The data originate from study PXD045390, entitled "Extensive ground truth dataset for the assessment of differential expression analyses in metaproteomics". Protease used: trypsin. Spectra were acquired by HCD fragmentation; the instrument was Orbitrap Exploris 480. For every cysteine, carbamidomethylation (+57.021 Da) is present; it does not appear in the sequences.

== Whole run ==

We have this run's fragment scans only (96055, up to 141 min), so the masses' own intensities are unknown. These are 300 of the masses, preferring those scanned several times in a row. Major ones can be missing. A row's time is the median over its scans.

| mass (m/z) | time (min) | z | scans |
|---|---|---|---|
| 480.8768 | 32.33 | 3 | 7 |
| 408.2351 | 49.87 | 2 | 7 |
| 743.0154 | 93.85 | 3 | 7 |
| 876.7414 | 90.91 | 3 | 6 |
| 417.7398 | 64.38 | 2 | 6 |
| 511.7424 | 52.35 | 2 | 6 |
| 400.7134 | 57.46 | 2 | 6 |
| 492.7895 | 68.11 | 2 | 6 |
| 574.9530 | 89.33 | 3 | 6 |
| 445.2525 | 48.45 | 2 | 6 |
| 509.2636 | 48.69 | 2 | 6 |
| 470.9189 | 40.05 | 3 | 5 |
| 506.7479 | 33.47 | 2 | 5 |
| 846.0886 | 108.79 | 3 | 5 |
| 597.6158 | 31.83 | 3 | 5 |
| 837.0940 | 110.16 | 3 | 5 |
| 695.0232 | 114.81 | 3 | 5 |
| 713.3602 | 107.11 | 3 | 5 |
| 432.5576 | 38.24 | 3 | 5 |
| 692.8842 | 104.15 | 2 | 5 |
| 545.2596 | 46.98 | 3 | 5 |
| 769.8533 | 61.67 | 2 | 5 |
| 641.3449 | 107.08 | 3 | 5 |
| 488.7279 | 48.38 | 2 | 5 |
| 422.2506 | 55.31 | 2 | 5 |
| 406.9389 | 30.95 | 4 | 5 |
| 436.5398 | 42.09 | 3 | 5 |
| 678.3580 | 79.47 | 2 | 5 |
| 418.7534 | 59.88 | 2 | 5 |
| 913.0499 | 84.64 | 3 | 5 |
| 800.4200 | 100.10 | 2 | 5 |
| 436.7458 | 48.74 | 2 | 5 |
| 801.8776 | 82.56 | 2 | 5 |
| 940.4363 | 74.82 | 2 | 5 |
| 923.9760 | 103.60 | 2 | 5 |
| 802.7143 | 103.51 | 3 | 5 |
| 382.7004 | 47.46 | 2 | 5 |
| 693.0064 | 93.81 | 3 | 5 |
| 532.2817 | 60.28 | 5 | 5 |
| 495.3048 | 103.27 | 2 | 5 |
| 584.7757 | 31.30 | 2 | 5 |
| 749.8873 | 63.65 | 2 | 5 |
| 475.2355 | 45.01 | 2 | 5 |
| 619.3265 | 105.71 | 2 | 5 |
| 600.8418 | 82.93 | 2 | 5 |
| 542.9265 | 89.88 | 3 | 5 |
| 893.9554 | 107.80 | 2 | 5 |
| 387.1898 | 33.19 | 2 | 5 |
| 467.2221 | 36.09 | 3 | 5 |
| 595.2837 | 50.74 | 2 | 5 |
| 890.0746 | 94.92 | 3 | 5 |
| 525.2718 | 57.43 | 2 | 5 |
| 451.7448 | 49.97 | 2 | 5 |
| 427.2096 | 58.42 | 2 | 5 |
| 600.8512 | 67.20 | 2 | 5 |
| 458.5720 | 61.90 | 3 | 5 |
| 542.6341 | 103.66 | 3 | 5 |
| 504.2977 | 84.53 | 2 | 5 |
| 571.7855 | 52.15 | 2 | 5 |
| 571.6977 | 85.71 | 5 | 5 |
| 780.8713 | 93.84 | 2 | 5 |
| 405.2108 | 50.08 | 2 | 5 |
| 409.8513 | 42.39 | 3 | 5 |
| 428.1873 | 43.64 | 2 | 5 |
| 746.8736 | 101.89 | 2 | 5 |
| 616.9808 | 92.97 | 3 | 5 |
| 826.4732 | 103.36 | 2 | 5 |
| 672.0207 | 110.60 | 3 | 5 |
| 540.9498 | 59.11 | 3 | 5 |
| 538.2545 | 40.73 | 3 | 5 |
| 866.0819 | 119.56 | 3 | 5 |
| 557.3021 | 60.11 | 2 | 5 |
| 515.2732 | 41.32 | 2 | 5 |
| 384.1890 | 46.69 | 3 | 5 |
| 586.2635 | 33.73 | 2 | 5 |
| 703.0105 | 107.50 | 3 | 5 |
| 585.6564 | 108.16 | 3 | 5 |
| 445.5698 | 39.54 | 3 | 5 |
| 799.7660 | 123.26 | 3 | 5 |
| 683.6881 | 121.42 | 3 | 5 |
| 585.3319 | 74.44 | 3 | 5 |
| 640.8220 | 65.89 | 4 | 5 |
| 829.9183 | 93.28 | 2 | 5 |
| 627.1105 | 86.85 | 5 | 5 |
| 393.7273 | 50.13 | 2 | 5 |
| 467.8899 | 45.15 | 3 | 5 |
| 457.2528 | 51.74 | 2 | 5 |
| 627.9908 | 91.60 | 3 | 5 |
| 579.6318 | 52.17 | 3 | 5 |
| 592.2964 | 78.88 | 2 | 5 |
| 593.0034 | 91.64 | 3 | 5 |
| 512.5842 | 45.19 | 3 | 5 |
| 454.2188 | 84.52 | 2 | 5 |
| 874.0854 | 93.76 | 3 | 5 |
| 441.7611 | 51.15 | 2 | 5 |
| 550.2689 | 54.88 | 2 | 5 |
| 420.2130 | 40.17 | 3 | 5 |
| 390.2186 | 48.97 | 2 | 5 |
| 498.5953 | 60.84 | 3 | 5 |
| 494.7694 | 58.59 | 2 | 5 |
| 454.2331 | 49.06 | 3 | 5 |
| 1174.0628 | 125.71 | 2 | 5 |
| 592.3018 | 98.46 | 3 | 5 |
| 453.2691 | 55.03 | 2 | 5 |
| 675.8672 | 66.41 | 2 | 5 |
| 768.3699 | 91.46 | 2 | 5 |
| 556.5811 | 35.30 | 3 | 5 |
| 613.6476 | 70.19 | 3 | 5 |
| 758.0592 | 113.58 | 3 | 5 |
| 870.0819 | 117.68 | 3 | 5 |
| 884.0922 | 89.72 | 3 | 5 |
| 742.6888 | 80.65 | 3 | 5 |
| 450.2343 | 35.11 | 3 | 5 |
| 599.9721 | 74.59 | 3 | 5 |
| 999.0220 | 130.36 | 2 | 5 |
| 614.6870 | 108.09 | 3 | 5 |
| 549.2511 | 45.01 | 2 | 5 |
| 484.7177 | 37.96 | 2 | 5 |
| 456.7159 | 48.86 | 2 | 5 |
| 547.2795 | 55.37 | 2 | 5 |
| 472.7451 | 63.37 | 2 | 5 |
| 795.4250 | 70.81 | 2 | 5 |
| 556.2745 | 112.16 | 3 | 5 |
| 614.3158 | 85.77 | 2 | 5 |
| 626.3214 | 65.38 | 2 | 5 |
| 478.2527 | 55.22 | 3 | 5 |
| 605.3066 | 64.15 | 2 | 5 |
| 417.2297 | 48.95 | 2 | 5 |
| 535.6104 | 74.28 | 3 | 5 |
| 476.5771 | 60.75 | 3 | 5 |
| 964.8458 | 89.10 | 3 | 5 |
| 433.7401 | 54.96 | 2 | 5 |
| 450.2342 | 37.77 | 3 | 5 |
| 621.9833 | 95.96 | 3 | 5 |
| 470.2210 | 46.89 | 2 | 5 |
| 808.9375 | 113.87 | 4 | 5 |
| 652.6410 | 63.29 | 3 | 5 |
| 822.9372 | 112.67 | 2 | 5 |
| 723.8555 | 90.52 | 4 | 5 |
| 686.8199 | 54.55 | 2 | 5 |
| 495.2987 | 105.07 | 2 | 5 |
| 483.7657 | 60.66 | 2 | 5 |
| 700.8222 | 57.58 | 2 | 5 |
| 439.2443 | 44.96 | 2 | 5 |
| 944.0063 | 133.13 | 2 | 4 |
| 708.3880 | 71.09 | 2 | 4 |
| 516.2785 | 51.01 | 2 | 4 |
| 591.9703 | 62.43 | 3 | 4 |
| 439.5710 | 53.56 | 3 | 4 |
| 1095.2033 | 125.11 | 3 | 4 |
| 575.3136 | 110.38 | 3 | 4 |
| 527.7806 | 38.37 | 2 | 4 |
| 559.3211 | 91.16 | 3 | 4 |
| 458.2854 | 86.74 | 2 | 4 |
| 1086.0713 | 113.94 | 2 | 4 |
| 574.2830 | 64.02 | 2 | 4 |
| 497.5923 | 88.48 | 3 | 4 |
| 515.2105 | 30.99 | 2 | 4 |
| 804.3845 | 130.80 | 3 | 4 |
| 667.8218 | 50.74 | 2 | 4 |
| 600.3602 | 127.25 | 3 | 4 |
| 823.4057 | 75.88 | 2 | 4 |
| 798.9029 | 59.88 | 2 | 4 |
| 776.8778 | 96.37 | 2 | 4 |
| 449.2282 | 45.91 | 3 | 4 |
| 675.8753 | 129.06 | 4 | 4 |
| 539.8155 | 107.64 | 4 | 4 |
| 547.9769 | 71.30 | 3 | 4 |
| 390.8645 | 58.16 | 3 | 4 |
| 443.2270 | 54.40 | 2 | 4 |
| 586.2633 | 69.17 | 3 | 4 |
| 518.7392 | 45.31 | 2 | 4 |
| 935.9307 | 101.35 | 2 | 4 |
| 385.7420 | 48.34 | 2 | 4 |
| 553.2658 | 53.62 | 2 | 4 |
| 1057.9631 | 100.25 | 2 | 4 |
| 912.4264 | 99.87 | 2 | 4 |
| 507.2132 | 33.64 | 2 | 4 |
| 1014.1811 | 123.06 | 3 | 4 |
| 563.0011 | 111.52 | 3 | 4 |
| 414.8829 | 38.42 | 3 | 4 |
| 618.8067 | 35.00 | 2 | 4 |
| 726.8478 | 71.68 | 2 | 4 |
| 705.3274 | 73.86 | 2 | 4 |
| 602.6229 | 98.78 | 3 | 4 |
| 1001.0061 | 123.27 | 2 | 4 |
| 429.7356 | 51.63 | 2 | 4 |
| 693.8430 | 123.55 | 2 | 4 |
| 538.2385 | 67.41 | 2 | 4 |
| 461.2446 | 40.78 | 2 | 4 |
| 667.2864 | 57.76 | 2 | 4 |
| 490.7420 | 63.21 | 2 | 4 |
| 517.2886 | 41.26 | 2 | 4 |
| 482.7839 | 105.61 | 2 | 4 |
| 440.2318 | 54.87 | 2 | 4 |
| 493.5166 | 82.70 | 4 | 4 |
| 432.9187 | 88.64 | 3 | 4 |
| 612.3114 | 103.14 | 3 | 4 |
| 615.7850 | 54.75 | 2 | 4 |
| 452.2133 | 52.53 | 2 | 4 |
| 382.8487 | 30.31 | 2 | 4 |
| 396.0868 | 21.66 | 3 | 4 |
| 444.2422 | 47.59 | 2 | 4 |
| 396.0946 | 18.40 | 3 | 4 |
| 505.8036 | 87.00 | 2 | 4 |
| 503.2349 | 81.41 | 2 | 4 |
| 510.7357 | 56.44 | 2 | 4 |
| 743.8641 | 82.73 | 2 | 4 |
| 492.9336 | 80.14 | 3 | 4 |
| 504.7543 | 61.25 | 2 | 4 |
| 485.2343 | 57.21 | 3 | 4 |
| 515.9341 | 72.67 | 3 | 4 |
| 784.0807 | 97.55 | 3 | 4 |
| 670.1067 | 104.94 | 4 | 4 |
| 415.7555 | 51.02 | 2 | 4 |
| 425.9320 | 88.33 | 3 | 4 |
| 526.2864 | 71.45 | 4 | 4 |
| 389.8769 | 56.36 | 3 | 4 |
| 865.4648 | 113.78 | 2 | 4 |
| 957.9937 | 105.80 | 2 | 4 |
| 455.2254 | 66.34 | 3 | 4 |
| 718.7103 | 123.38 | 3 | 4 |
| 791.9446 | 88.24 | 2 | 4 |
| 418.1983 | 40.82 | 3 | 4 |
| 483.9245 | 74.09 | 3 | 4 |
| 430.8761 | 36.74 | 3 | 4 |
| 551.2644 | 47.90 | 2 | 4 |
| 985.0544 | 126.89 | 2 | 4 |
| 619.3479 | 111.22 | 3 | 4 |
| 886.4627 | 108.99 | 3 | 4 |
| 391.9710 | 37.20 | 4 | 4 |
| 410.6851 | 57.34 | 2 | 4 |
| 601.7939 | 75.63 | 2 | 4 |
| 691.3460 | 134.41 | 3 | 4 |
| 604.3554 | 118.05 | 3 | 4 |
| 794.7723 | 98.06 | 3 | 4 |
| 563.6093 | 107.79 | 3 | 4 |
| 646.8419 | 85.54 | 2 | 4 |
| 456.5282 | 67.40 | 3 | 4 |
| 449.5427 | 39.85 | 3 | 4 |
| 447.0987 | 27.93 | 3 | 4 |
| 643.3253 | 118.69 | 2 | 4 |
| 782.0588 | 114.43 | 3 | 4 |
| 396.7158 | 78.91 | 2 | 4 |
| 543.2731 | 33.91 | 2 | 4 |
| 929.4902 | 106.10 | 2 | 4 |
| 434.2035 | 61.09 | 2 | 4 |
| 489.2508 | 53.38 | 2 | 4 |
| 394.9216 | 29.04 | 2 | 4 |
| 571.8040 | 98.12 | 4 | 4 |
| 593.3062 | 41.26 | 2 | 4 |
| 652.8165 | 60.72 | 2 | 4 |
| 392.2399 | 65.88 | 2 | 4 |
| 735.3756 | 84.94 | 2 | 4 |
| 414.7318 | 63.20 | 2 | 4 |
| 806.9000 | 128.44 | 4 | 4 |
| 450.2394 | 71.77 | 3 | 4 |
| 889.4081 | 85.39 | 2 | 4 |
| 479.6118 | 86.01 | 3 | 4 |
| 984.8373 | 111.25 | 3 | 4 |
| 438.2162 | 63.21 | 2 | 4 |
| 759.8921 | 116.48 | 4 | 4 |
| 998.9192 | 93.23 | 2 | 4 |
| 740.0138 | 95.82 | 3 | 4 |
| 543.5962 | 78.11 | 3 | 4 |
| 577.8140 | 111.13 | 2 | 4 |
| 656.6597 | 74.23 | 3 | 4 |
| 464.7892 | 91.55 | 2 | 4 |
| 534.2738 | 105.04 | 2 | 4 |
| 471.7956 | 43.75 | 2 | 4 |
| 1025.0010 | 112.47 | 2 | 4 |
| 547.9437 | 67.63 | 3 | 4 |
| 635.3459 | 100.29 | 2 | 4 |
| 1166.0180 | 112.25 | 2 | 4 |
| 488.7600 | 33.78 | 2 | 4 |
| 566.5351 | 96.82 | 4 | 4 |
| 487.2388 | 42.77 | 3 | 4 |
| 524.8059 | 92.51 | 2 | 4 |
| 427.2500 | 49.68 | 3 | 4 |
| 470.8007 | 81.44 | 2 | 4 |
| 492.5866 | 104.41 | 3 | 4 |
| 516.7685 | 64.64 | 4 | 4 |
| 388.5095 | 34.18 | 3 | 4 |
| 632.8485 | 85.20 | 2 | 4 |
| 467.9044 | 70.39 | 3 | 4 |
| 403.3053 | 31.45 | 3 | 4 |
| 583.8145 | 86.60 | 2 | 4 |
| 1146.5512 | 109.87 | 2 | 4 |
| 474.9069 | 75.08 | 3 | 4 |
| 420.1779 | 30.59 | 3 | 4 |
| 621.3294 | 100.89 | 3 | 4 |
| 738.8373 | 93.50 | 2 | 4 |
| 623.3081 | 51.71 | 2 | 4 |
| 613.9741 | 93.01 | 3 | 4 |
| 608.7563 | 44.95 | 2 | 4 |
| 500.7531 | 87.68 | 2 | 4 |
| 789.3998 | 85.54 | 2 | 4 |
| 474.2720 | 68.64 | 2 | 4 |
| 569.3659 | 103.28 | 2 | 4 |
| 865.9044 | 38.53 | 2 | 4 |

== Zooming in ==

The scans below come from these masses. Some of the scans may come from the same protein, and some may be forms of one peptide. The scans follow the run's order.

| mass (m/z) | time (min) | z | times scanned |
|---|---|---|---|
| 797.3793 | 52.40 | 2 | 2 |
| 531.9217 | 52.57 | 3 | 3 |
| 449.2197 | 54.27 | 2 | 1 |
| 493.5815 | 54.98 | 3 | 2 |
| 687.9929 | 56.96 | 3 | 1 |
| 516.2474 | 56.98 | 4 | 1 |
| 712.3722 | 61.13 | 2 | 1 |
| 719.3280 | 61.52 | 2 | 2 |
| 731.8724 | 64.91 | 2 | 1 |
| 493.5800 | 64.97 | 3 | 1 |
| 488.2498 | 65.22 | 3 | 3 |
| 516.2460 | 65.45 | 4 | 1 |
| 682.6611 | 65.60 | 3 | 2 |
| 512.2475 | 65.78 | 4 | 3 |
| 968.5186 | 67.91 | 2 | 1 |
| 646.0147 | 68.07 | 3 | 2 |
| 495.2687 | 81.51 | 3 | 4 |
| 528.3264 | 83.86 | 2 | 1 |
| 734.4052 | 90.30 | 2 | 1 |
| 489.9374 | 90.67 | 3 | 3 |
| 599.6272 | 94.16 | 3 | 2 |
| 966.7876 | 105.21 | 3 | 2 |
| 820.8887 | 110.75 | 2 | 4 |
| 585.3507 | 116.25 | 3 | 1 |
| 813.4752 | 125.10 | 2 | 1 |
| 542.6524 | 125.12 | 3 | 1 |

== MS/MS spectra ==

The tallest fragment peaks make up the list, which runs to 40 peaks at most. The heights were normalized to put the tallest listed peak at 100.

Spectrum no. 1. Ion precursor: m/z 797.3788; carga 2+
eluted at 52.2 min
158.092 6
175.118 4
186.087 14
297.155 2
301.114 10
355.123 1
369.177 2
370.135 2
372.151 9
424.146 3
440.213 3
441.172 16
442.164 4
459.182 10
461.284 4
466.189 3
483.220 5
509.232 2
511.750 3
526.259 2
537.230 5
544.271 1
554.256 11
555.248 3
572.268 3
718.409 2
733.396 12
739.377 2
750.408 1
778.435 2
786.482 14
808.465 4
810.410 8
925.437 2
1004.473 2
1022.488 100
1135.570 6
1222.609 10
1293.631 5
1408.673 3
Peaks accounted for: y1 175.118 | y4 461.284 | y6 739.377 | y7 810.410 | y8 925.437 | y9 1022.488 | y9^2 511.750 | y10 1135.570 | y11 1222.609 | y12 1293.631 | y13 1408.673 | b2 186.087 | b3 301.114 | b4 372.151 | b5 459.182 | b6 572.268 | y9-H2O 1004.473 | b4-NH3 355.123 | b5-H2O 441.172 | b6-H2O 554.256 | a2 158.092 | a6 544.271
Potential peptides:
1) NADASIPDAYDASKR, 99%

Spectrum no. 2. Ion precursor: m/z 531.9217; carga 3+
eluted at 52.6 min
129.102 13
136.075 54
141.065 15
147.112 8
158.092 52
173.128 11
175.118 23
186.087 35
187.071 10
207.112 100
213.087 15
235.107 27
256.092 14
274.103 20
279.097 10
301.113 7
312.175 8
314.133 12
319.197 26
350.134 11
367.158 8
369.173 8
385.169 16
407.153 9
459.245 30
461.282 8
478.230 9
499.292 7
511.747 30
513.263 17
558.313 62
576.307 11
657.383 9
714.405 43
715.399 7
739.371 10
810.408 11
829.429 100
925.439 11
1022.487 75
The same neutral mass as scan 1, in a different charge state and at about the same time. The peaks in common include that scan's b3, y1, y4, y6, y7, y8, y9 and y9^2.
Peaks accounted for: y1 175.118 | y4 461.282 | y5 576.307 | y6 739.371 | y7 810.408 | y8 925.439 | y9 1022.487 | y9^2 511.747 | b2 186.087 | b3 301.113 | a2 158.092 | internal-DAS-H2O 256.092 | internal-DAS 274.103 | immonium Y 136.075
Potential peptides:
1) NADASIPDAYDASKR, 99%
Further peaks fit a co-eluting peptide: AYDGVVFHR/2 at m/z 532.27, with b2 235.107 | y2 312.175 | b3 350.134 | b4 407.153 | y3 459.245 | y4 558.313 | y5 657.383 | y6 714.405 | y7 829.429

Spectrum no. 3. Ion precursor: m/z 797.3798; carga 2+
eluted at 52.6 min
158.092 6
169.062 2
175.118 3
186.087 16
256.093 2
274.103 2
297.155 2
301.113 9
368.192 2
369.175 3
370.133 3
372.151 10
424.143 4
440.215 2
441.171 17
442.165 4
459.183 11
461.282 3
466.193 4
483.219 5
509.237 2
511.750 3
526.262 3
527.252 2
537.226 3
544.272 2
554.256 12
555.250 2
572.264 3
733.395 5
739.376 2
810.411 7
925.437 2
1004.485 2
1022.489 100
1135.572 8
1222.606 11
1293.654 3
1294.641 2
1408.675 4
Same neutral mass as scan 2, in a different charge state and at about the same time. Shared peaks include scan 2's b3, y1, y4, y6, y7, y8, y9 and y9^2.
Peaks accounted for: y1 175.118 | y4 461.282 | y6 739.376 | y7 810.411 | y8 925.437 | y9 1022.489 | y9^2 511.750 | y10 1135.572 | y11 1222.606 | y12 1293.654 | y13 1408.675 | b2 186.087 | b3 301.113 | b4 372.151 | b5 459.183 | b6 572.264 | y9-H2O 1004.485 | b2-NH3 169.062 | b5-H2O 441.171 | b6-H2O 554.256 | a2 158.092 | a6 544.272 | internal-DAS-H2O 256.093 | internal-DAS 274.103
Potential peptides:
1) NADASIPDAYDASKR, 99%

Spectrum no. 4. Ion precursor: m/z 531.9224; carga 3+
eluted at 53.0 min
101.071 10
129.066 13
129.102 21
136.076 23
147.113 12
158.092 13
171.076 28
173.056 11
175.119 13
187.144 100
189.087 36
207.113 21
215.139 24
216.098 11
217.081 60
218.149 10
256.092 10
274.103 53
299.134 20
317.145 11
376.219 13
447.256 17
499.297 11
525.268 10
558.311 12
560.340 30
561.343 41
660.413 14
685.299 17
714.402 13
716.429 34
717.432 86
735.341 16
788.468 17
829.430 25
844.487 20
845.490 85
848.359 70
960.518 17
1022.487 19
Peaks accounted for: y1 175.119 | y9 1022.487 | a2 158.092 | immonium Y 136.076
Potential peptides:
1) NADASIPDAYDASKR, 60%

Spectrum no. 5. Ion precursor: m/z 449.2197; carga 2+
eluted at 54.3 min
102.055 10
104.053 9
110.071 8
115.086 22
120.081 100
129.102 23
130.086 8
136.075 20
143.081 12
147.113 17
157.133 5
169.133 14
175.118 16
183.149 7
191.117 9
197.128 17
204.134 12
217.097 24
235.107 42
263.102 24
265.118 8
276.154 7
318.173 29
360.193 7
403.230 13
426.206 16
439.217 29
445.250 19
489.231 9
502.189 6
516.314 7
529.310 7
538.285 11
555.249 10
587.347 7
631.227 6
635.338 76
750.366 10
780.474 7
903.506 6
Peaks accounted for: y1 147.113 | y2 276.154 | y3 439.217 | y4 538.285 | y5 635.338 | y5^2 318.173 | y6 750.366 | b2 263.102 | y1-H2O 129.102 | y1-NH3 130.086 | a2 235.107 | internal-PV-CO 169.133 | internal-PV 197.128 | internal-PVY 360.193 | internal-PVYE 489.231 | immonium E 102.055 | immonium F 120.081 | immonium Y 136.075
Potential peptides:
1) FDPVYEK, 99%

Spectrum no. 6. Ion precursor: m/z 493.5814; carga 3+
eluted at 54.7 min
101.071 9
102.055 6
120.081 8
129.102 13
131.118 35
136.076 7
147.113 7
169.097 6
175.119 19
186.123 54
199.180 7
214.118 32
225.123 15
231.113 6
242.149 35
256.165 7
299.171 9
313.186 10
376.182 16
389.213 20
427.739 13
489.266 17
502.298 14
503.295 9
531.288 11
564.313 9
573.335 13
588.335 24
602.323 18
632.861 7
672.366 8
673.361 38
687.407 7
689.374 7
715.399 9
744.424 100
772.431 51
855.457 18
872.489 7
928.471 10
Peaks accounted for: y1 175.119 | y3 389.213 | y4 502.298 | y5 573.335 | y8 928.471 | a1 101.071 | immonium E 102.055 | immonium F 120.081
Potential peptides:
1) QFM(+15.99)KPEEALVDR, 90%
Further peaks fit a co-eluting peptide: LQGVVINDK/2 at m/z 493.29, with y1 147.113 | b2 242.149 | b3 299.171 | y3 376.182 | y4 489.266 | y5 588.335 | y6 687.407 | y7 744.424

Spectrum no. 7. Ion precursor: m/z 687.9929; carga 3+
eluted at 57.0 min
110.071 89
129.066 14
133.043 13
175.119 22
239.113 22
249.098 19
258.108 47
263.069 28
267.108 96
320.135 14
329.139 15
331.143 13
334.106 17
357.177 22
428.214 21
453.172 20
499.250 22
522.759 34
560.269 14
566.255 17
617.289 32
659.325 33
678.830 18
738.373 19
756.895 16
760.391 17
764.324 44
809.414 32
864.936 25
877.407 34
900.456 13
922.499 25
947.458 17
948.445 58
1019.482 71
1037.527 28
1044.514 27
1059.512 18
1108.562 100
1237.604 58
Peaks accounted for: y1 175.119 | y14^2 756.895 | y16^2 864.936 | y17^2 900.456 | b2 263.069 | b3 334.106 | immonium H 110.071
Potential peptides:
1) M(+15.99)DASEAQTDAHSFAALKPR, 60%

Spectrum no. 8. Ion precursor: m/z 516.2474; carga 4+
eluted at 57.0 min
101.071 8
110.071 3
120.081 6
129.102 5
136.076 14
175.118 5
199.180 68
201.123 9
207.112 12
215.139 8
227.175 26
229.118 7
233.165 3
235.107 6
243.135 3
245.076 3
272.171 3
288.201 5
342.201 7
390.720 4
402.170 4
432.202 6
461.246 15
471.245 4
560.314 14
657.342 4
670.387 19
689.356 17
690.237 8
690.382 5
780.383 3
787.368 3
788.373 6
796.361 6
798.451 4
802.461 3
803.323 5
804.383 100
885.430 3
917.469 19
Peaks accounted for: y1 175.118 | y2 272.171 | y12^2 657.342 | immonium Q 101.071 | immonium H 110.071 | immonium F 120.081
Potential peptides:
1) M(+15.99)DASEAQTDAHSFAALKPR, 60%
Further peaks fit a co-eluting peptide: LLDEVNATR/2 at m/z 515.78, with b2 227.175 | b3 342.201 | y4 461.246 | b4 471.245 | y5 560.314 | y6 689.356 | y7 804.383 | y8 917.469

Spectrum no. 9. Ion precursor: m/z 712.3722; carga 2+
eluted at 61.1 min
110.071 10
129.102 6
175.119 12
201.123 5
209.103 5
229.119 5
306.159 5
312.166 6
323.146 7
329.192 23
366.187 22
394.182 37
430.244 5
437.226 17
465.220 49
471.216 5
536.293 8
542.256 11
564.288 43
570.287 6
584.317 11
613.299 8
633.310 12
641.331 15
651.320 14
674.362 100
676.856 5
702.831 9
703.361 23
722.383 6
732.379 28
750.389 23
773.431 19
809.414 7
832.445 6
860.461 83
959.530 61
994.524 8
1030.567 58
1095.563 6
Peaks accounted for: y1 175.119 | y3 329.192 | y4 430.244 | y6 674.362 | y7 773.431 | y8 860.461 | y9 959.530 | y10 1030.567 | y11^2 584.317 | y14^2 676.856 | b5 394.182 | b6 465.220 | b7 564.288 | b8 651.320 | b9 750.389 | b12 1095.563 | y3-NH3 312.166 | b8-H2O 633.310 | b9-H2O 732.379 | a5 366.187 | a6 437.226 | a7 536.293 | internal-HA 209.103 | internal-AGGH 323.146 | immonium H 110.071
Potential peptides:
1) AAGGHAVSVPFTPGR, 99%

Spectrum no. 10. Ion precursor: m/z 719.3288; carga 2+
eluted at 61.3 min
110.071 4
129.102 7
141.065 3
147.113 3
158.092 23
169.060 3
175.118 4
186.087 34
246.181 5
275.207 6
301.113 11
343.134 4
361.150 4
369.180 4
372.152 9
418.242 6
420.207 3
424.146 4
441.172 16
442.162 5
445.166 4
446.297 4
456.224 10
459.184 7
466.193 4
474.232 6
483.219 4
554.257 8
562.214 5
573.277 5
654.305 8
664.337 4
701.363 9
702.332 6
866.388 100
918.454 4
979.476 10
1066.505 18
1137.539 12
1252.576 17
Against scan 1, the neutral mass is about 156.10 Da lighter. Shared peaks include scan 1's b2, b3, b4 and b5. Shifted by that mass: that scan's y7 to 654.305 (y6 here), y9 to 866.388 (y8 here), y10 to 979.476 (y9 here), y11 to 1066.505 (y10 here), y12 to 1137.539 (y11 here).
Peaks accounted for: y1 147.113 | y4 420.207 | y6 654.305 | y8 866.388 | y9 979.476 | y10 1066.505 | y11 1137.539 | y12 1252.576 | b2 186.087 | b3 301.113 | b4 372.152 | b5 459.184 | y1-H2O 129.102 | b2-NH3 169.060 | b5-H2O 441.172 | b5-NH3 442.162 | b6-H2O 554.257 | a2 158.092 | internal-PDAYD 562.214
Potential peptides:
1) NADASIPDAYDASK, 99%

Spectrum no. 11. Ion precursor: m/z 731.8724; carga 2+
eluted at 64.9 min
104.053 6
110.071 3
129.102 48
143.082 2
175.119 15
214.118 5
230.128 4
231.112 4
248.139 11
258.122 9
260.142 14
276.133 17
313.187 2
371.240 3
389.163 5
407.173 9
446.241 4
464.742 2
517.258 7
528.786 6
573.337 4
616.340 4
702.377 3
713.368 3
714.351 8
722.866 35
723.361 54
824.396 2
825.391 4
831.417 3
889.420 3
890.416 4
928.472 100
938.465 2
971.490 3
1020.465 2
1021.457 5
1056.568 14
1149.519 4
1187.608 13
Compared with scan 6, this peptide measures about 15.99 Da lighter. Recurring here: that scan's y1, y5 and y8.
Peaks accounted for: y1 175.119 | y5 573.337 | y6 702.377 | y7 831.417 | y8 928.472 | y8^2 464.742 | y9 1056.568 | y9^2 528.786 | y10 1187.608 | b2 276.133 | b3 407.173 | b7 890.416 | b2-H2O 258.122 | b3-H2O 389.163 | b4-H2O 517.258 | a2 248.139 | prec-H2O^2 722.866 | prec-NH3^2 723.361 | internal-MK 260.142 | immonium M 104.053
Potential peptides:
1) QFMKPEEALVDR, 99%
Further peaks fit a co-eluting peptide: AAAVQMCSGVDPVR/2 at m/z 730.86, with b2 143.082 | b3 214.118 | b4 313.187 | y3 371.240 | y8 889.420 | y9 1020.465

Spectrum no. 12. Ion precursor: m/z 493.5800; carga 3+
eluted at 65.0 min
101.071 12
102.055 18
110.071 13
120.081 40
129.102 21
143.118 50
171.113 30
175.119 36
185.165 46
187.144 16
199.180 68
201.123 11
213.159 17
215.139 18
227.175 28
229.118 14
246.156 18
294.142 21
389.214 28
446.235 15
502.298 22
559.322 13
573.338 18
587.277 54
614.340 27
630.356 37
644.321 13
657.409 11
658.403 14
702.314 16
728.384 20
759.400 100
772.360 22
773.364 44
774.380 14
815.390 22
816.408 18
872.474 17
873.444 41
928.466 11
Same precursor as scan 6, but 10 min later. The peaks in common include that scan's y1, y3, y4, y5 and y8.
Peaks accounted for: y1 175.119 | y3 389.214 | y4 502.298 | y5 573.338 | y8 928.466 | a1 101.071 | immonium E 102.055 | immonium F 120.081
Potential peptides:
1) QFM(+15.99)KPEEALVDR, 90%
Further peaks fit a co-eluting peptide: IIEAIAEAR/2 at m/z 493.29, with b2 227.175 | y2 246.156 | y4 446.235 | y5 559.322 | y6 630.356 | y7 759.400

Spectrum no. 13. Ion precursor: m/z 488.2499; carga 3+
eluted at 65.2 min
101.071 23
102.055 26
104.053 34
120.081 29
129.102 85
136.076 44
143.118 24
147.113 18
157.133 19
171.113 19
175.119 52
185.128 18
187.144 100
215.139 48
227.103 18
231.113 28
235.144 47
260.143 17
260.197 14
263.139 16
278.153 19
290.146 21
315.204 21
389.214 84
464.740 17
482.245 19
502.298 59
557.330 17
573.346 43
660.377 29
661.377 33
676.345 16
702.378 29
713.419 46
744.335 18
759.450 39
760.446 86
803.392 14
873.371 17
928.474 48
The same neutral mass as scan 11, in a different charge state and at about the same time. Shared peaks include scan 11's y1, y6, y8 and y8^2.
Peaks accounted for: y1 175.119 | y2 290.146 | y3 389.214 | y4 502.298 | y6 702.378 | y8 928.474 | y8^2 464.740 | b6-NH3 744.335 | a1 101.071 | prec-H2O^3 482.245 | immonium E 102.055 | immonium M 104.053 | immonium F 120.081
Potential peptides:
1) QFMKPEEALVDR, 99%

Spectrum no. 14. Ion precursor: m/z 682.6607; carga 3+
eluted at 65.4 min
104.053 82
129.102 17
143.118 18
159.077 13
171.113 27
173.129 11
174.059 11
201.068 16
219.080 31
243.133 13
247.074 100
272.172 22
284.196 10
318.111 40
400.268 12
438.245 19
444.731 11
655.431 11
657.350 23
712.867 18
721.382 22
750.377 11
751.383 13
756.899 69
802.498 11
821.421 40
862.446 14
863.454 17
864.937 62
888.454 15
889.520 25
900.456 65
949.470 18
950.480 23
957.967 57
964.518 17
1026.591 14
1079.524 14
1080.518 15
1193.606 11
Peaks accounted for: y2 272.172 | y3 400.268 | y6 655.431 | y7 802.498 | y8 889.520 | y9 1026.591 | y12^2 657.350 | y13^2 721.382 | y14^2 756.899 | y15^2 821.421 | y16^2 864.937 | y17^2 900.456 | y18^2 957.967 | b2 247.074 | b3 318.111 | y13-NH3^2 712.867 | a2 219.080 | internal-AS 159.077 | immonium M 104.053
Potential peptides:
1) MDASEAQTDAHSFAALKPR, 99%

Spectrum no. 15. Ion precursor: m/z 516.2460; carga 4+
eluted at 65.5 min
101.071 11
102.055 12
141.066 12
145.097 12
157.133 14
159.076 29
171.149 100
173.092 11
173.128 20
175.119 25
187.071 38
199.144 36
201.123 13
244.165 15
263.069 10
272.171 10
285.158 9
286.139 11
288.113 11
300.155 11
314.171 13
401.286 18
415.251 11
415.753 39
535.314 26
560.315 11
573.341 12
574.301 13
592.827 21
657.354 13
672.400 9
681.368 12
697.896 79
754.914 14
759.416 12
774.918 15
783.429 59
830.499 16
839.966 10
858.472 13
Relative to scan 14, the neutral mass is about 15.99 Da heavier. Shared peaks include scan 14's y2 and y12^2. Shifted by that mass: that scan's b2 to 263.069.
Peaks accounted for: y1 175.119 | y2 272.171 | y12^2 657.354 | b2 263.069 | immonium Q 101.071 | immonium E 102.055
Potential peptides:
1) M(+15.99)DASEAQTDAHSFAALKPR, 60%

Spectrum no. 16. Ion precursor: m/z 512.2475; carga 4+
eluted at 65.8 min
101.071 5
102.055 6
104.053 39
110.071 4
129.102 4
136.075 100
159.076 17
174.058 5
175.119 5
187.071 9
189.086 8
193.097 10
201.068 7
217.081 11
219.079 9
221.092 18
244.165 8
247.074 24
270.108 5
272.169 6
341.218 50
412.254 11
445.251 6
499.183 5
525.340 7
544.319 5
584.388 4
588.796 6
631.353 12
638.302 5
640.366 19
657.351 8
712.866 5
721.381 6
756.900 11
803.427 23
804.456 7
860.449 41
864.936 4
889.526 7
Same neutral mass as scan 14, in a different charge state and at about the same time. Recurring here: that scan's b2, y2, y8, y12^2, y13^2, y14^2 and y16^2.
Peaks accounted for: y1 175.119 | y2 272.169 | y5 584.388 | y8 889.526 | y12^2 657.351 | y13^2 721.381 | y14^2 756.900 | y16^2 864.936 | b2 247.074 | y13-NH3^2 712.866 | a2 219.079 | immonium Q 101.071 | immonium E 102.055 | immonium M 104.053 | immonium H 110.071
Potential peptides:
1) MDASEAQTDAHSFAALKPR, 99%

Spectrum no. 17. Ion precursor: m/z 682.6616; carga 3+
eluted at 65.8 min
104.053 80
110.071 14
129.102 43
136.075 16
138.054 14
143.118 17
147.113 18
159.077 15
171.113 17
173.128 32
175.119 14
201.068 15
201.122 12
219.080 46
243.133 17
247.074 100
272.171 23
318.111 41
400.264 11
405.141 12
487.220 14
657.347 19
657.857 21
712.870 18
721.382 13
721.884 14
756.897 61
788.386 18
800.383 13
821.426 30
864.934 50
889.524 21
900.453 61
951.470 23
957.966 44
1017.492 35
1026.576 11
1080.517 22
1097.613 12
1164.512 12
The same neutral mass as scan 16, in a different charge state and at about the same time. The peaks in common include that scan's b2, y1, y2, y8, y12^2, y13^2, y14^2 and y16^2.
Peaks accounted for: y1 175.119 | y2 272.171 | y3 400.264 | y8 889.524 | y9 1026.576 | y10 1097.613 | y12^2 657.347 | y13^2 721.382 | y14^2 756.897 | y15^2 821.426 | y16^2 864.934 | y17^2 900.453 | y18^2 957.966 | b2 247.074 | b3 318.111 | b4 405.141 | y13-NH3^2 712.870 | a2 219.080 | internal-AS 159.077 | immonium M 104.053 | immonium H 110.071 | y13^2 iso1 721.884
Potential peptides:
1) MDASEAQTDAHSFAALKPR, 99%

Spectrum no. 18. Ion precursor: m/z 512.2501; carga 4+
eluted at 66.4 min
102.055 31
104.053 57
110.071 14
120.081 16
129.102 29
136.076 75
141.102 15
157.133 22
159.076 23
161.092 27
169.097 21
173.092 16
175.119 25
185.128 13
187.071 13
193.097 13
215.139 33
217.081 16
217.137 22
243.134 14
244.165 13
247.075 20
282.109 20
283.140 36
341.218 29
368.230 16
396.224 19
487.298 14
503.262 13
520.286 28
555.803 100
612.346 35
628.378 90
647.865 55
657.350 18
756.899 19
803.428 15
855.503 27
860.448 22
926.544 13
The same neutral mass as scan 17, in a different charge state. Shared peaks include that scan's b2, y1, y12^2 and y14^2.
Peaks accounted for: y1 175.119 | y12^2 657.350 | y14^2 756.899 | b2 247.075 | immonium E 102.055 | immonium M 104.053 | immonium H 110.071 | immonium F 120.081
Potential peptides:
1) MDASEAQTDAHSFAALKPR, 60%

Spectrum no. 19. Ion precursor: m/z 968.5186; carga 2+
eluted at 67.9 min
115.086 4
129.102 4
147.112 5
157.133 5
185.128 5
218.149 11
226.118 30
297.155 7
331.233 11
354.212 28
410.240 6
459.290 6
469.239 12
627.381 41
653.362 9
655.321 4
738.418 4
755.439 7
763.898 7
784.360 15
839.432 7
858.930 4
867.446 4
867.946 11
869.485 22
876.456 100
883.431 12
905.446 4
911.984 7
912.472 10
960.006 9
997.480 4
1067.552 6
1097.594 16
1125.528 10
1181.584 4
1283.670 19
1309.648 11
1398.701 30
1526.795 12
Peaks accounted for: y1 147.112 | y2 218.149 | y3 331.233 | y4 459.290 | y6 627.381 | y7 755.439 | y8 869.485 | y10 1097.594 | y11 1283.670 | y12 1398.701 | y13 1526.795 | y13^2 763.898 | y15^2 876.456 | y16^2 911.984 | b2 185.128 | b4 410.240 | b6 653.362 | b7 839.432 | b9 1067.552 | b10 1181.584 | b11 1309.648 | b11^2 655.321 | y1-H2O 129.102 | y7-NH3 738.418 | y15-H2O^2 867.446 | y15-NH3^2 867.946 | a2 157.133 | prec-NH3^2 960.006 | internal-PQ 226.118 | internal-APQ 297.155 | internal-PQK 354.212 | internal-PQKD 469.239 | internal-PQKDWE 784.360
Potential peptides:
1) LAPQKDWEVNQPAQLAK, 99%

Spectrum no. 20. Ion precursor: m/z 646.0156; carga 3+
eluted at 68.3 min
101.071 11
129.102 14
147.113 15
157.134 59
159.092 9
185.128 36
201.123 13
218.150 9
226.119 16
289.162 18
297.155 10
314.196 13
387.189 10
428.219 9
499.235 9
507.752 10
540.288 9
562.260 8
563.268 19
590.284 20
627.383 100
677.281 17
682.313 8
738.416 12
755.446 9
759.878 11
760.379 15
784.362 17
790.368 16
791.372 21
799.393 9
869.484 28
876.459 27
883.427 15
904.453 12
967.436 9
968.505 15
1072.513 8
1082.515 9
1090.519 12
Same neutral mass as scan 19, at another charge and at about the same time. The peaks in common include that scan's b2, y1, y2, y6, y7, y8 and y15^2.
Peaks accounted for: y1 147.113 | y2 218.150 | y6 627.383 | y6^2 314.196 | y7 755.446 | y8 869.484 | y15^2 876.459 | b2 185.128 | y1-H2O 129.102 | y2-NH3 201.123 | y7-NH3 738.416 | a2 157.134 | internal-PQ 226.119 | internal-APQ 297.155 | internal-PQKDWE 784.362 | immonium Q 101.071 | immonium W 159.092
Potential peptides:
1) LAPQKDWEVNQPAQLAK, 90%

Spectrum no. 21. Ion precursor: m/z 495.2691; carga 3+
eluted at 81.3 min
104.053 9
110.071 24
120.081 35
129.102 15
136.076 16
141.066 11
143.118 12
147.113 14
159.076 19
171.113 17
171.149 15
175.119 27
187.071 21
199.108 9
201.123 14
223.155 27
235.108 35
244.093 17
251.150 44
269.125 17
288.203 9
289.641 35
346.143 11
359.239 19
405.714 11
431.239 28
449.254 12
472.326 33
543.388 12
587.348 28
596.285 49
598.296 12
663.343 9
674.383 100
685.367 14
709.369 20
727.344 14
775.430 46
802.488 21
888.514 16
Peaks accounted for: y1 175.119 | y2 288.203 | y3 359.239 | y4 472.326 | y5 587.348 | y6 674.383 | y7 775.430 | y8 888.514 | b2 251.150 | b4 449.254 | b5 596.285 | b6 709.369 | b7^2 405.714 | b4-H2O 431.239 | b5-H2O^2 289.641 | a2 223.155 | internal-PT-CO 171.113 | internal-PT 199.108 | internal-PTM(+15.99) 346.143 | immonium M 104.053 | immonium H 110.071
Potential peptides:
1) HLPTM(+15.99)LTSDLALR, 99%

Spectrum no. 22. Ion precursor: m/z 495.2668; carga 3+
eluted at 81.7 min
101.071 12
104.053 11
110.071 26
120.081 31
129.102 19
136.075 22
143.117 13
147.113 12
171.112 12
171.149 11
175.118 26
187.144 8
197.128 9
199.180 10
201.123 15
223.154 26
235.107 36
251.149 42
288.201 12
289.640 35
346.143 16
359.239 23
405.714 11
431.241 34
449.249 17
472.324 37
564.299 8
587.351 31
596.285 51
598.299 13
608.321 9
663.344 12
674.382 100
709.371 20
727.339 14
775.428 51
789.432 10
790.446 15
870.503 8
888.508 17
The same precursor as scan 21 and at about the same time. The peaks in common include that scan's y1, y2, y3, y4, y5, y6, y7 and y8.
Peaks accounted for: y1 175.118 | y2 288.201 | y3 359.239 | y4 472.324 | y5 587.351 | y6 674.382 | y7 775.428 | y8 888.508 | b2 251.149 | b4 449.249 | b5 596.285 | b6 709.371 | b7^2 405.714 | y8-H2O 870.503 | y11-H2O^2 608.321 | b4-H2O 431.241 | b5-H2O^2 289.640 | a2 223.154 | internal-PTM(+15.99) 346.143 | immonium M 104.053 | immonium H 110.071
Potential peptides:
1) HLPTM(+15.99)LTSDLALR, 99%

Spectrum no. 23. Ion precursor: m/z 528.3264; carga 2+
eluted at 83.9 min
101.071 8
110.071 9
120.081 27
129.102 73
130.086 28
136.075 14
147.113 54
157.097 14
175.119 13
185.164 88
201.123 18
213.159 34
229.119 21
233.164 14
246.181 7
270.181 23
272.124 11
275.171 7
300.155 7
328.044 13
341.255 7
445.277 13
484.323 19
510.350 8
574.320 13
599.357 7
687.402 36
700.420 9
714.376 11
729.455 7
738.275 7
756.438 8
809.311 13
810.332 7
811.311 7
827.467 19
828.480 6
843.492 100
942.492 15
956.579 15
Peaks accounted for: y1 147.113 | y2 275.171 | y4 445.277 | y5 574.320 | y6 687.402 | y8 843.492 | y9 956.579 | b2 213.159 | b3 270.181 | y1-H2O 129.102 | y1-NH3 130.086 | a2 185.164 | internal-GV 157.097 | internal-LEG 300.155 | immonium Q 101.071
Potential peptides:
1) VLGVLEGIQK, 99%

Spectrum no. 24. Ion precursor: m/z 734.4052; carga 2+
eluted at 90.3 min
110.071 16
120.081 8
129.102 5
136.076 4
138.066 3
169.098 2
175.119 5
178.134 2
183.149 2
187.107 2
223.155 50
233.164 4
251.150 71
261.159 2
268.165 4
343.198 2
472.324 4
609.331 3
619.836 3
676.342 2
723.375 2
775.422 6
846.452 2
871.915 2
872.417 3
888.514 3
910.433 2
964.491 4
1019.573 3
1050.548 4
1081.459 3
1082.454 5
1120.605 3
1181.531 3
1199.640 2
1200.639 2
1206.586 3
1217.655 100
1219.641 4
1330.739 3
Against scan 22, this peptide measures about 15.98 Da lighter. Recurring here: scan 22's b2, y1, y4 and y8.
Peaks accounted for: y1 175.119 | y4 472.324 | y8 888.514 | y10 1120.605 | y11 1217.655 | y11^2 609.331 | y12 1330.739 | b2 251.150 | y11-H2O 1199.640 | y11-NH3 1200.639 | a2 223.155 | immonium H 110.071
Potential peptides:
1) HLPTMLTSDLALR, 99%

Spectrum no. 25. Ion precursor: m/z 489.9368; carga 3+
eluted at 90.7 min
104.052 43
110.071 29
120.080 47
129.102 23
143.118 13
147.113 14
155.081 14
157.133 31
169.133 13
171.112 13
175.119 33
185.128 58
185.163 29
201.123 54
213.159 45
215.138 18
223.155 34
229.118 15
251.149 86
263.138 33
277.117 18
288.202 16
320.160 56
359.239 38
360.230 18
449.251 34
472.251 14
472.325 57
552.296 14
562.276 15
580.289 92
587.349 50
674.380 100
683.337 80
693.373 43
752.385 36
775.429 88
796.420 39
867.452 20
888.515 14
Same neutral mass as scan 24, at another charge and at about the same time. The peaks in common include that scan's b2, y1, y4 and y8.
Peaks accounted for: y1 175.119 | y2 288.202 | y3 359.239 | y4 472.325 | y5 587.349 | y6 674.380 | y7 775.429 | y8 888.515 | b2 251.149 | b4 449.251 | b5 580.289 | b6 693.373 | b5-H2O 562.276 | a2 223.155 | a5 552.296 | internal-LA-CO 157.133 | internal-LA 185.128 | internal-DL-CO 201.123 | internal-LT 215.138 | internal-DL 229.118 | immonium M 104.052 | immonium H 110.071
Potential peptides:
1) HLPTMLTSDLALR, 99%

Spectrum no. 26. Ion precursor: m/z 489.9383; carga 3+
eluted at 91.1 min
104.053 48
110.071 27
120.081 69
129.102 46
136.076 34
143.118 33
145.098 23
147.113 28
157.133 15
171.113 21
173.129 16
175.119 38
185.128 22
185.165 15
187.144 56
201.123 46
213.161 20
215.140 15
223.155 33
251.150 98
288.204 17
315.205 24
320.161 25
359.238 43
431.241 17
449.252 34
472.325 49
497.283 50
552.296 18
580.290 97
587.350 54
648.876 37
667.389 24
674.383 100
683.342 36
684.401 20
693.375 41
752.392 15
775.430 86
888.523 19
Same neutral mass as scan 24, in a different charge state. Shared peaks include scan 24's b2, y1, y4 and y8.
Peaks accounted for: y1 175.119 | y2 288.204 | y3 359.238 | y4 472.325 | y5 587.350 | y6 674.383 | y7 775.430 | y8 888.523 | b2 251.150 | b4 449.252 | b5 580.290 | b6 693.375 | y10-NH3^2 552.296 | b4-H2O 431.241 | a2 223.155 | internal-LA-CO 157.133 | internal-LA 185.128 | internal-LT-CO 187.144 | internal-LT 215.140 | immonium M 104.053 | immonium H 110.071
Potential peptides:
1) HLPTMLTSDLALR, 99%

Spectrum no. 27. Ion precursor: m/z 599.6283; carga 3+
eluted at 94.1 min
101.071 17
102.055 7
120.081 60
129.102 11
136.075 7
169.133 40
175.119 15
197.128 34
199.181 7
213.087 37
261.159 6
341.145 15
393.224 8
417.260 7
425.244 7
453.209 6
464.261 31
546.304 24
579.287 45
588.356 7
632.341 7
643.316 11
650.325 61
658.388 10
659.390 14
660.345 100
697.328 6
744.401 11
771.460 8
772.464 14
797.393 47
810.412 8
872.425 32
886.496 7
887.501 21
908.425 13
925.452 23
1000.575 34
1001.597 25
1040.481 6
Peaks accounted for: y1 175.119 | y3 393.224 | y4 464.261 | y5 579.287 | y6 650.325 | y7 797.393 | y8 925.452 | y9 1040.481 | b3 417.260 | b4 546.304 | b5 660.345 | b7 872.425 | y8-NH3 908.425 | b5-NH3 643.316 | internal-PD 213.087 | internal-FL 261.159 | internal-ENP 341.145 | immonium Q 101.071 | immonium E 102.055 | immonium F 120.081
Potential peptides:
1) RFLENPDQFADAFAR, 99%
Further peaks fit a co-eluting peptide: SHEVPFILEDGQIVGR/3 at m/z 599.31, with b4 453.209 | b6 697.328 | y7 744.401 | b7 810.412

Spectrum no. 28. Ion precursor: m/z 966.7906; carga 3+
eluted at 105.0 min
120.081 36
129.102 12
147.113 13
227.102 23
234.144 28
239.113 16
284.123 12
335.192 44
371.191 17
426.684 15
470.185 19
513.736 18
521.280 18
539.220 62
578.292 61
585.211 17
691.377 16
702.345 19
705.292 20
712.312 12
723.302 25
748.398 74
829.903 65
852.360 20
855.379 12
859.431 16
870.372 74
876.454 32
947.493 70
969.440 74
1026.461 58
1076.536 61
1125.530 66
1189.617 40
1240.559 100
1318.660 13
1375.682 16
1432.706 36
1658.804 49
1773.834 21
Peaks accounted for: y1 147.113 | y2 234.144 | y3 335.192 | y5 578.292 | y6 691.377 | y7 748.398 | y8 876.454 | y9 947.493 | y10 1076.536 | y11 1189.617 | y12 1318.660 | y13 1375.682 | y14 1432.706 | y16 1658.804 | y16^2 829.903 | y17 1773.834 | b2 239.113 | b6 539.220 | b8 723.302 | b9 870.372 | b10 969.440 | b11 1026.461 | b11^2 513.736 | b12 1125.530 | b13 1240.559 | b18^2 855.379 | y1-H2O 129.102 | y8-NH3 859.431 | b8-H2O 705.292 | b9-H2O 852.360 | b9-H2O^2 426.684 | internal-PE 227.102 | internal-PEG 284.123 | internal-VGVD 371.191 | internal-PEGGE 470.185 | immonium F 120.081
Potential peptides:
1) THGAGDPSFVGVDPEGGELEAQGLGWTSK, 99%

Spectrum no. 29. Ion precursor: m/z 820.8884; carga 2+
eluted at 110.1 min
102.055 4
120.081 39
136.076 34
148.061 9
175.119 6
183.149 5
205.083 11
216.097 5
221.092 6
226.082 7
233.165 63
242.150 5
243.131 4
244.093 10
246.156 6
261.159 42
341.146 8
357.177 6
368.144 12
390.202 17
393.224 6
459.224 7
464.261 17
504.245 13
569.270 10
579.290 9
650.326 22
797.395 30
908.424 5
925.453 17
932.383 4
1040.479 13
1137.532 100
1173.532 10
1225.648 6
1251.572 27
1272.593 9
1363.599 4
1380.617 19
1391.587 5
Relative to scan 27, the neutral mass is about 156.10 Da lighter. Shared peaks include scan 27's y1, y3, y4, y5, y6, y7, y8 and y9. Shifted by that mass: scan 27's b3 to 261.159 (b2 here), b4 to 390.202 (b3 here), b5 to 504.245 (b4 here).
Peaks accounted for: y1 175.119 | y2 246.156 | y3 393.224 | y4 464.261 | y5 579.290 | y6 650.326 | y7 797.395 | y8 925.453 | y9 1040.479 | y10 1137.532 | y10^2 569.270 | y11 1251.572 | y12 1380.617 | b2 261.159 | b3 390.202 | b4 504.245 | y8-NH3 908.424 | y12-NH3 1363.599 | a2 233.165 | internal-EN-CO 216.097 | internal-EN-H2O 226.082 | internal-EN 244.093 | internal-ENP 341.146 | internal-LEN 357.177 | immonium E 102.055 | immonium F 120.081
Potential peptides:
1) FLENPDQFADAFAR, 99%

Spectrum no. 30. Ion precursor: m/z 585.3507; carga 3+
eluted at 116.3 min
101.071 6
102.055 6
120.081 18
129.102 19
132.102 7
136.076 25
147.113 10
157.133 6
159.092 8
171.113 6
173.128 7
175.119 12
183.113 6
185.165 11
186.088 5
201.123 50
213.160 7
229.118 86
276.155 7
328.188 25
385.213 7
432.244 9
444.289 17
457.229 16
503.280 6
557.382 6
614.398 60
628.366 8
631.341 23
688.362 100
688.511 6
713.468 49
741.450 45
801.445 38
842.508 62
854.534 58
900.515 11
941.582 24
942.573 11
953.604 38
Peaks accounted for: y1 147.113 | y2 276.155 | y4 432.244 | y5 503.280 | y7 631.341 | y8 688.362 | y9 801.445 | y10 900.515 | b6 628.366 | b7 741.450 | b8 854.534 | b9 953.604 | y1-H2O 129.102 | internal-GGA 186.088 | immonium E 102.055
Potential peptides:
1) KISLADLIVLGGAAGVEK, 99%
Further peaks fit a co-eluting peptide: DLVEVGIGLVR/2 at m/z 585.35, with y1 175.119 | b2 229.118 | b3 328.188 | b4 457.229 | y6 614.398 | y7 713.468 | y8 842.508 | y9 941.582

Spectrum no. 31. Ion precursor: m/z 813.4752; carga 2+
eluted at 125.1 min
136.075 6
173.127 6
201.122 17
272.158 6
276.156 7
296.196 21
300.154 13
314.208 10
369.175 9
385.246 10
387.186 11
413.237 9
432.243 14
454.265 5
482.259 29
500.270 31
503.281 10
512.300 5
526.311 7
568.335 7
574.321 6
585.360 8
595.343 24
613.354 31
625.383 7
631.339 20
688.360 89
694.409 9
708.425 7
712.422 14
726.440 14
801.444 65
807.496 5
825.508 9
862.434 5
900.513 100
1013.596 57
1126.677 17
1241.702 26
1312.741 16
Against scan 30, this peptide measures about 128.09 Da lighter. Shared peaks include scan 30's y2, y4, y5, y7, y8, y9 and y10. Moved by the same mass: scan 30's b6 to 500.270 (b5 here), b7 to 613.354 (b6 here), b8 to 726.440 (b7 here), b9 to 825.508 (b8 here).
Peaks accounted for: y2 276.156 | y4 432.243 | y5 503.281 | y6 574.321 | y7 631.339 | y8 688.360 | y9 801.444 | y10 900.513 | y11 1013.596 | y12 1126.677 | y13 1241.702 | y14 1312.741 | b2 201.122 | b3 314.208 | b4 385.246 | b5 500.270 | b6 613.354 | b7 726.440 | b8 825.508 | b3-H2O 296.196 | b5-H2O 482.259 | b6-H2O 595.343 | b7-H2O 708.425 | b8-H2O 807.496 | a2 173.127 | a6 585.360 | internal-SLA 272.158 | internal-LAD 300.154 | internal-SLAD 387.186 | internal-LADL 413.237
Potential peptides:
1) ISLADLIVLGGAAGVEK, 99%

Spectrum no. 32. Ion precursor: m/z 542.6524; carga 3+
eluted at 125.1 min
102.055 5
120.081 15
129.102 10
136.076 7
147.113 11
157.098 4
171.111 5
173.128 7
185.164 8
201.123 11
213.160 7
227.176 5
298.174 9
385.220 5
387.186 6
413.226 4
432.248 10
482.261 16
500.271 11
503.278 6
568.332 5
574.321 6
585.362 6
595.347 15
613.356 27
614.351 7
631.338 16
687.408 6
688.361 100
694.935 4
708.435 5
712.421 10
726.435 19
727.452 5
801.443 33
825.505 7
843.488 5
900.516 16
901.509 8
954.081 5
Same neutral mass as scan 31, at another charge and at about the same time. Shared peaks include scan 31's b8, y4, y5, y6, y7, y8, y9 and y10.
Peaks accounted for: y1 147.113 | y4 432.248 | y5 503.278 | y6 574.321 | y7 631.338 | y8 688.361 | y9 801.443 | y10 900.516 | b2 201.123 | b5 500.271 | b6 613.356 | b7 726.435 | b8 825.505 | y1-H2O 129.102 | b5-H2O 482.261 | b6-H2O 595.347 | b7-H2O 708.435 | a2 173.128 | a6 585.362 | internal-GV 157.098 | internal-LG 171.111 | internal-IV-CO 185.164 | internal-IV 213.160 | internal-LI 227.176 | internal-SLAD 387.186 | immonium E 102.055
Potential peptides:
1) ISLADLIVLGGAAGVEK, 99%

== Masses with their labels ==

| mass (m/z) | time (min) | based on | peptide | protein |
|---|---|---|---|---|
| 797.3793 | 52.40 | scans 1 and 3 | NADASIPDAYDASKR | katG |
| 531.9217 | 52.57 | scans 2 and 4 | NADASIPDAYDASKR | katG |
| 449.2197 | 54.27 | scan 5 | FDPVYEK | katG |
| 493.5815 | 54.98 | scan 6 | QFM(+15.99)KPEEALVDR | katG |
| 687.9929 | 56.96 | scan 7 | M(+15.99)DASEAQTDAHSFAALKPR (uncertain) | katG, if the peptide is right |
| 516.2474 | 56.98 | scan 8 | M(+15.99)DASEAQTDAHSFAALKPR (uncertain) | katG, if the peptide is right |
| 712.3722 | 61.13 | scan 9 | AAGGHAVSVPFTPGR | katG |
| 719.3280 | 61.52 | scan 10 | NADASIPDAYDASK | katG |
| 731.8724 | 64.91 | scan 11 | QFMKPEEALVDR | katG |
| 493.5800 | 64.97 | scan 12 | QFM(+15.99)KPEEALVDR | katG |
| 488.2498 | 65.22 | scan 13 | QFMKPEEALVDR | katG |
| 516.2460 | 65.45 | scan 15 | M(+15.99)DASEAQTDAHSFAALKPR (uncertain) | katG, if the peptide is right |
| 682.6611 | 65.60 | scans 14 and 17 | MDASEAQTDAHSFAALKPR | katG |
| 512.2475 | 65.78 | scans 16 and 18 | MDASEAQTDAHSFAALKPR | katG |
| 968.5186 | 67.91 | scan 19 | LAPQKDWEVNQPAQLAK | katG |
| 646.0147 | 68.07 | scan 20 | LAPQKDWEVNQPAQLAK | katG |
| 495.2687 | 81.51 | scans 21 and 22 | HLPTM(+15.99)LTSDLALR | katG |
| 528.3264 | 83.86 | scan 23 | VLGVLEGIQK | katG |
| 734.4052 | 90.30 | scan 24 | HLPTMLTSDLALR | katG |
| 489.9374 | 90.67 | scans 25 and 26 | HLPTMLTSDLALR | katG |
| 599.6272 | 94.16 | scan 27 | RFLENPDQFADAFAR | katG |
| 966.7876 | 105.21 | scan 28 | THGAGDPSFVGVDPEGGELEAQGLGWTSK | katG |
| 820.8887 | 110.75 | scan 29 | FLENPDQFADAFAR | katG |
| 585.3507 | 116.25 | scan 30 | KISLADLIVLGGAAGVEK | katG |
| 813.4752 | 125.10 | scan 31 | ISLADLIVLGGAAGVEK | katG |
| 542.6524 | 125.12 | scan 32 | ISLADLIVLGGAAGVEK | katG |

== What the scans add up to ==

- Scans 1, 2, 3, 5, 6, 9, 10, 11, 12, 13, 14, 16, 17, 19, 20, 21, 22, 23, 24, 25, 26, 27, 28, 29, 30, 31 and 32: 14 peptides of Catalase-peroxidase (katG, Q1M498, Rhizobium johnstonii). These scans cover residues 264-292, 346-380, 384-398, 487-513, 524-541, 544-577 and 589-600 of its 726 residues. Scans 4, 7, 8, 15 and 18 may belong here too.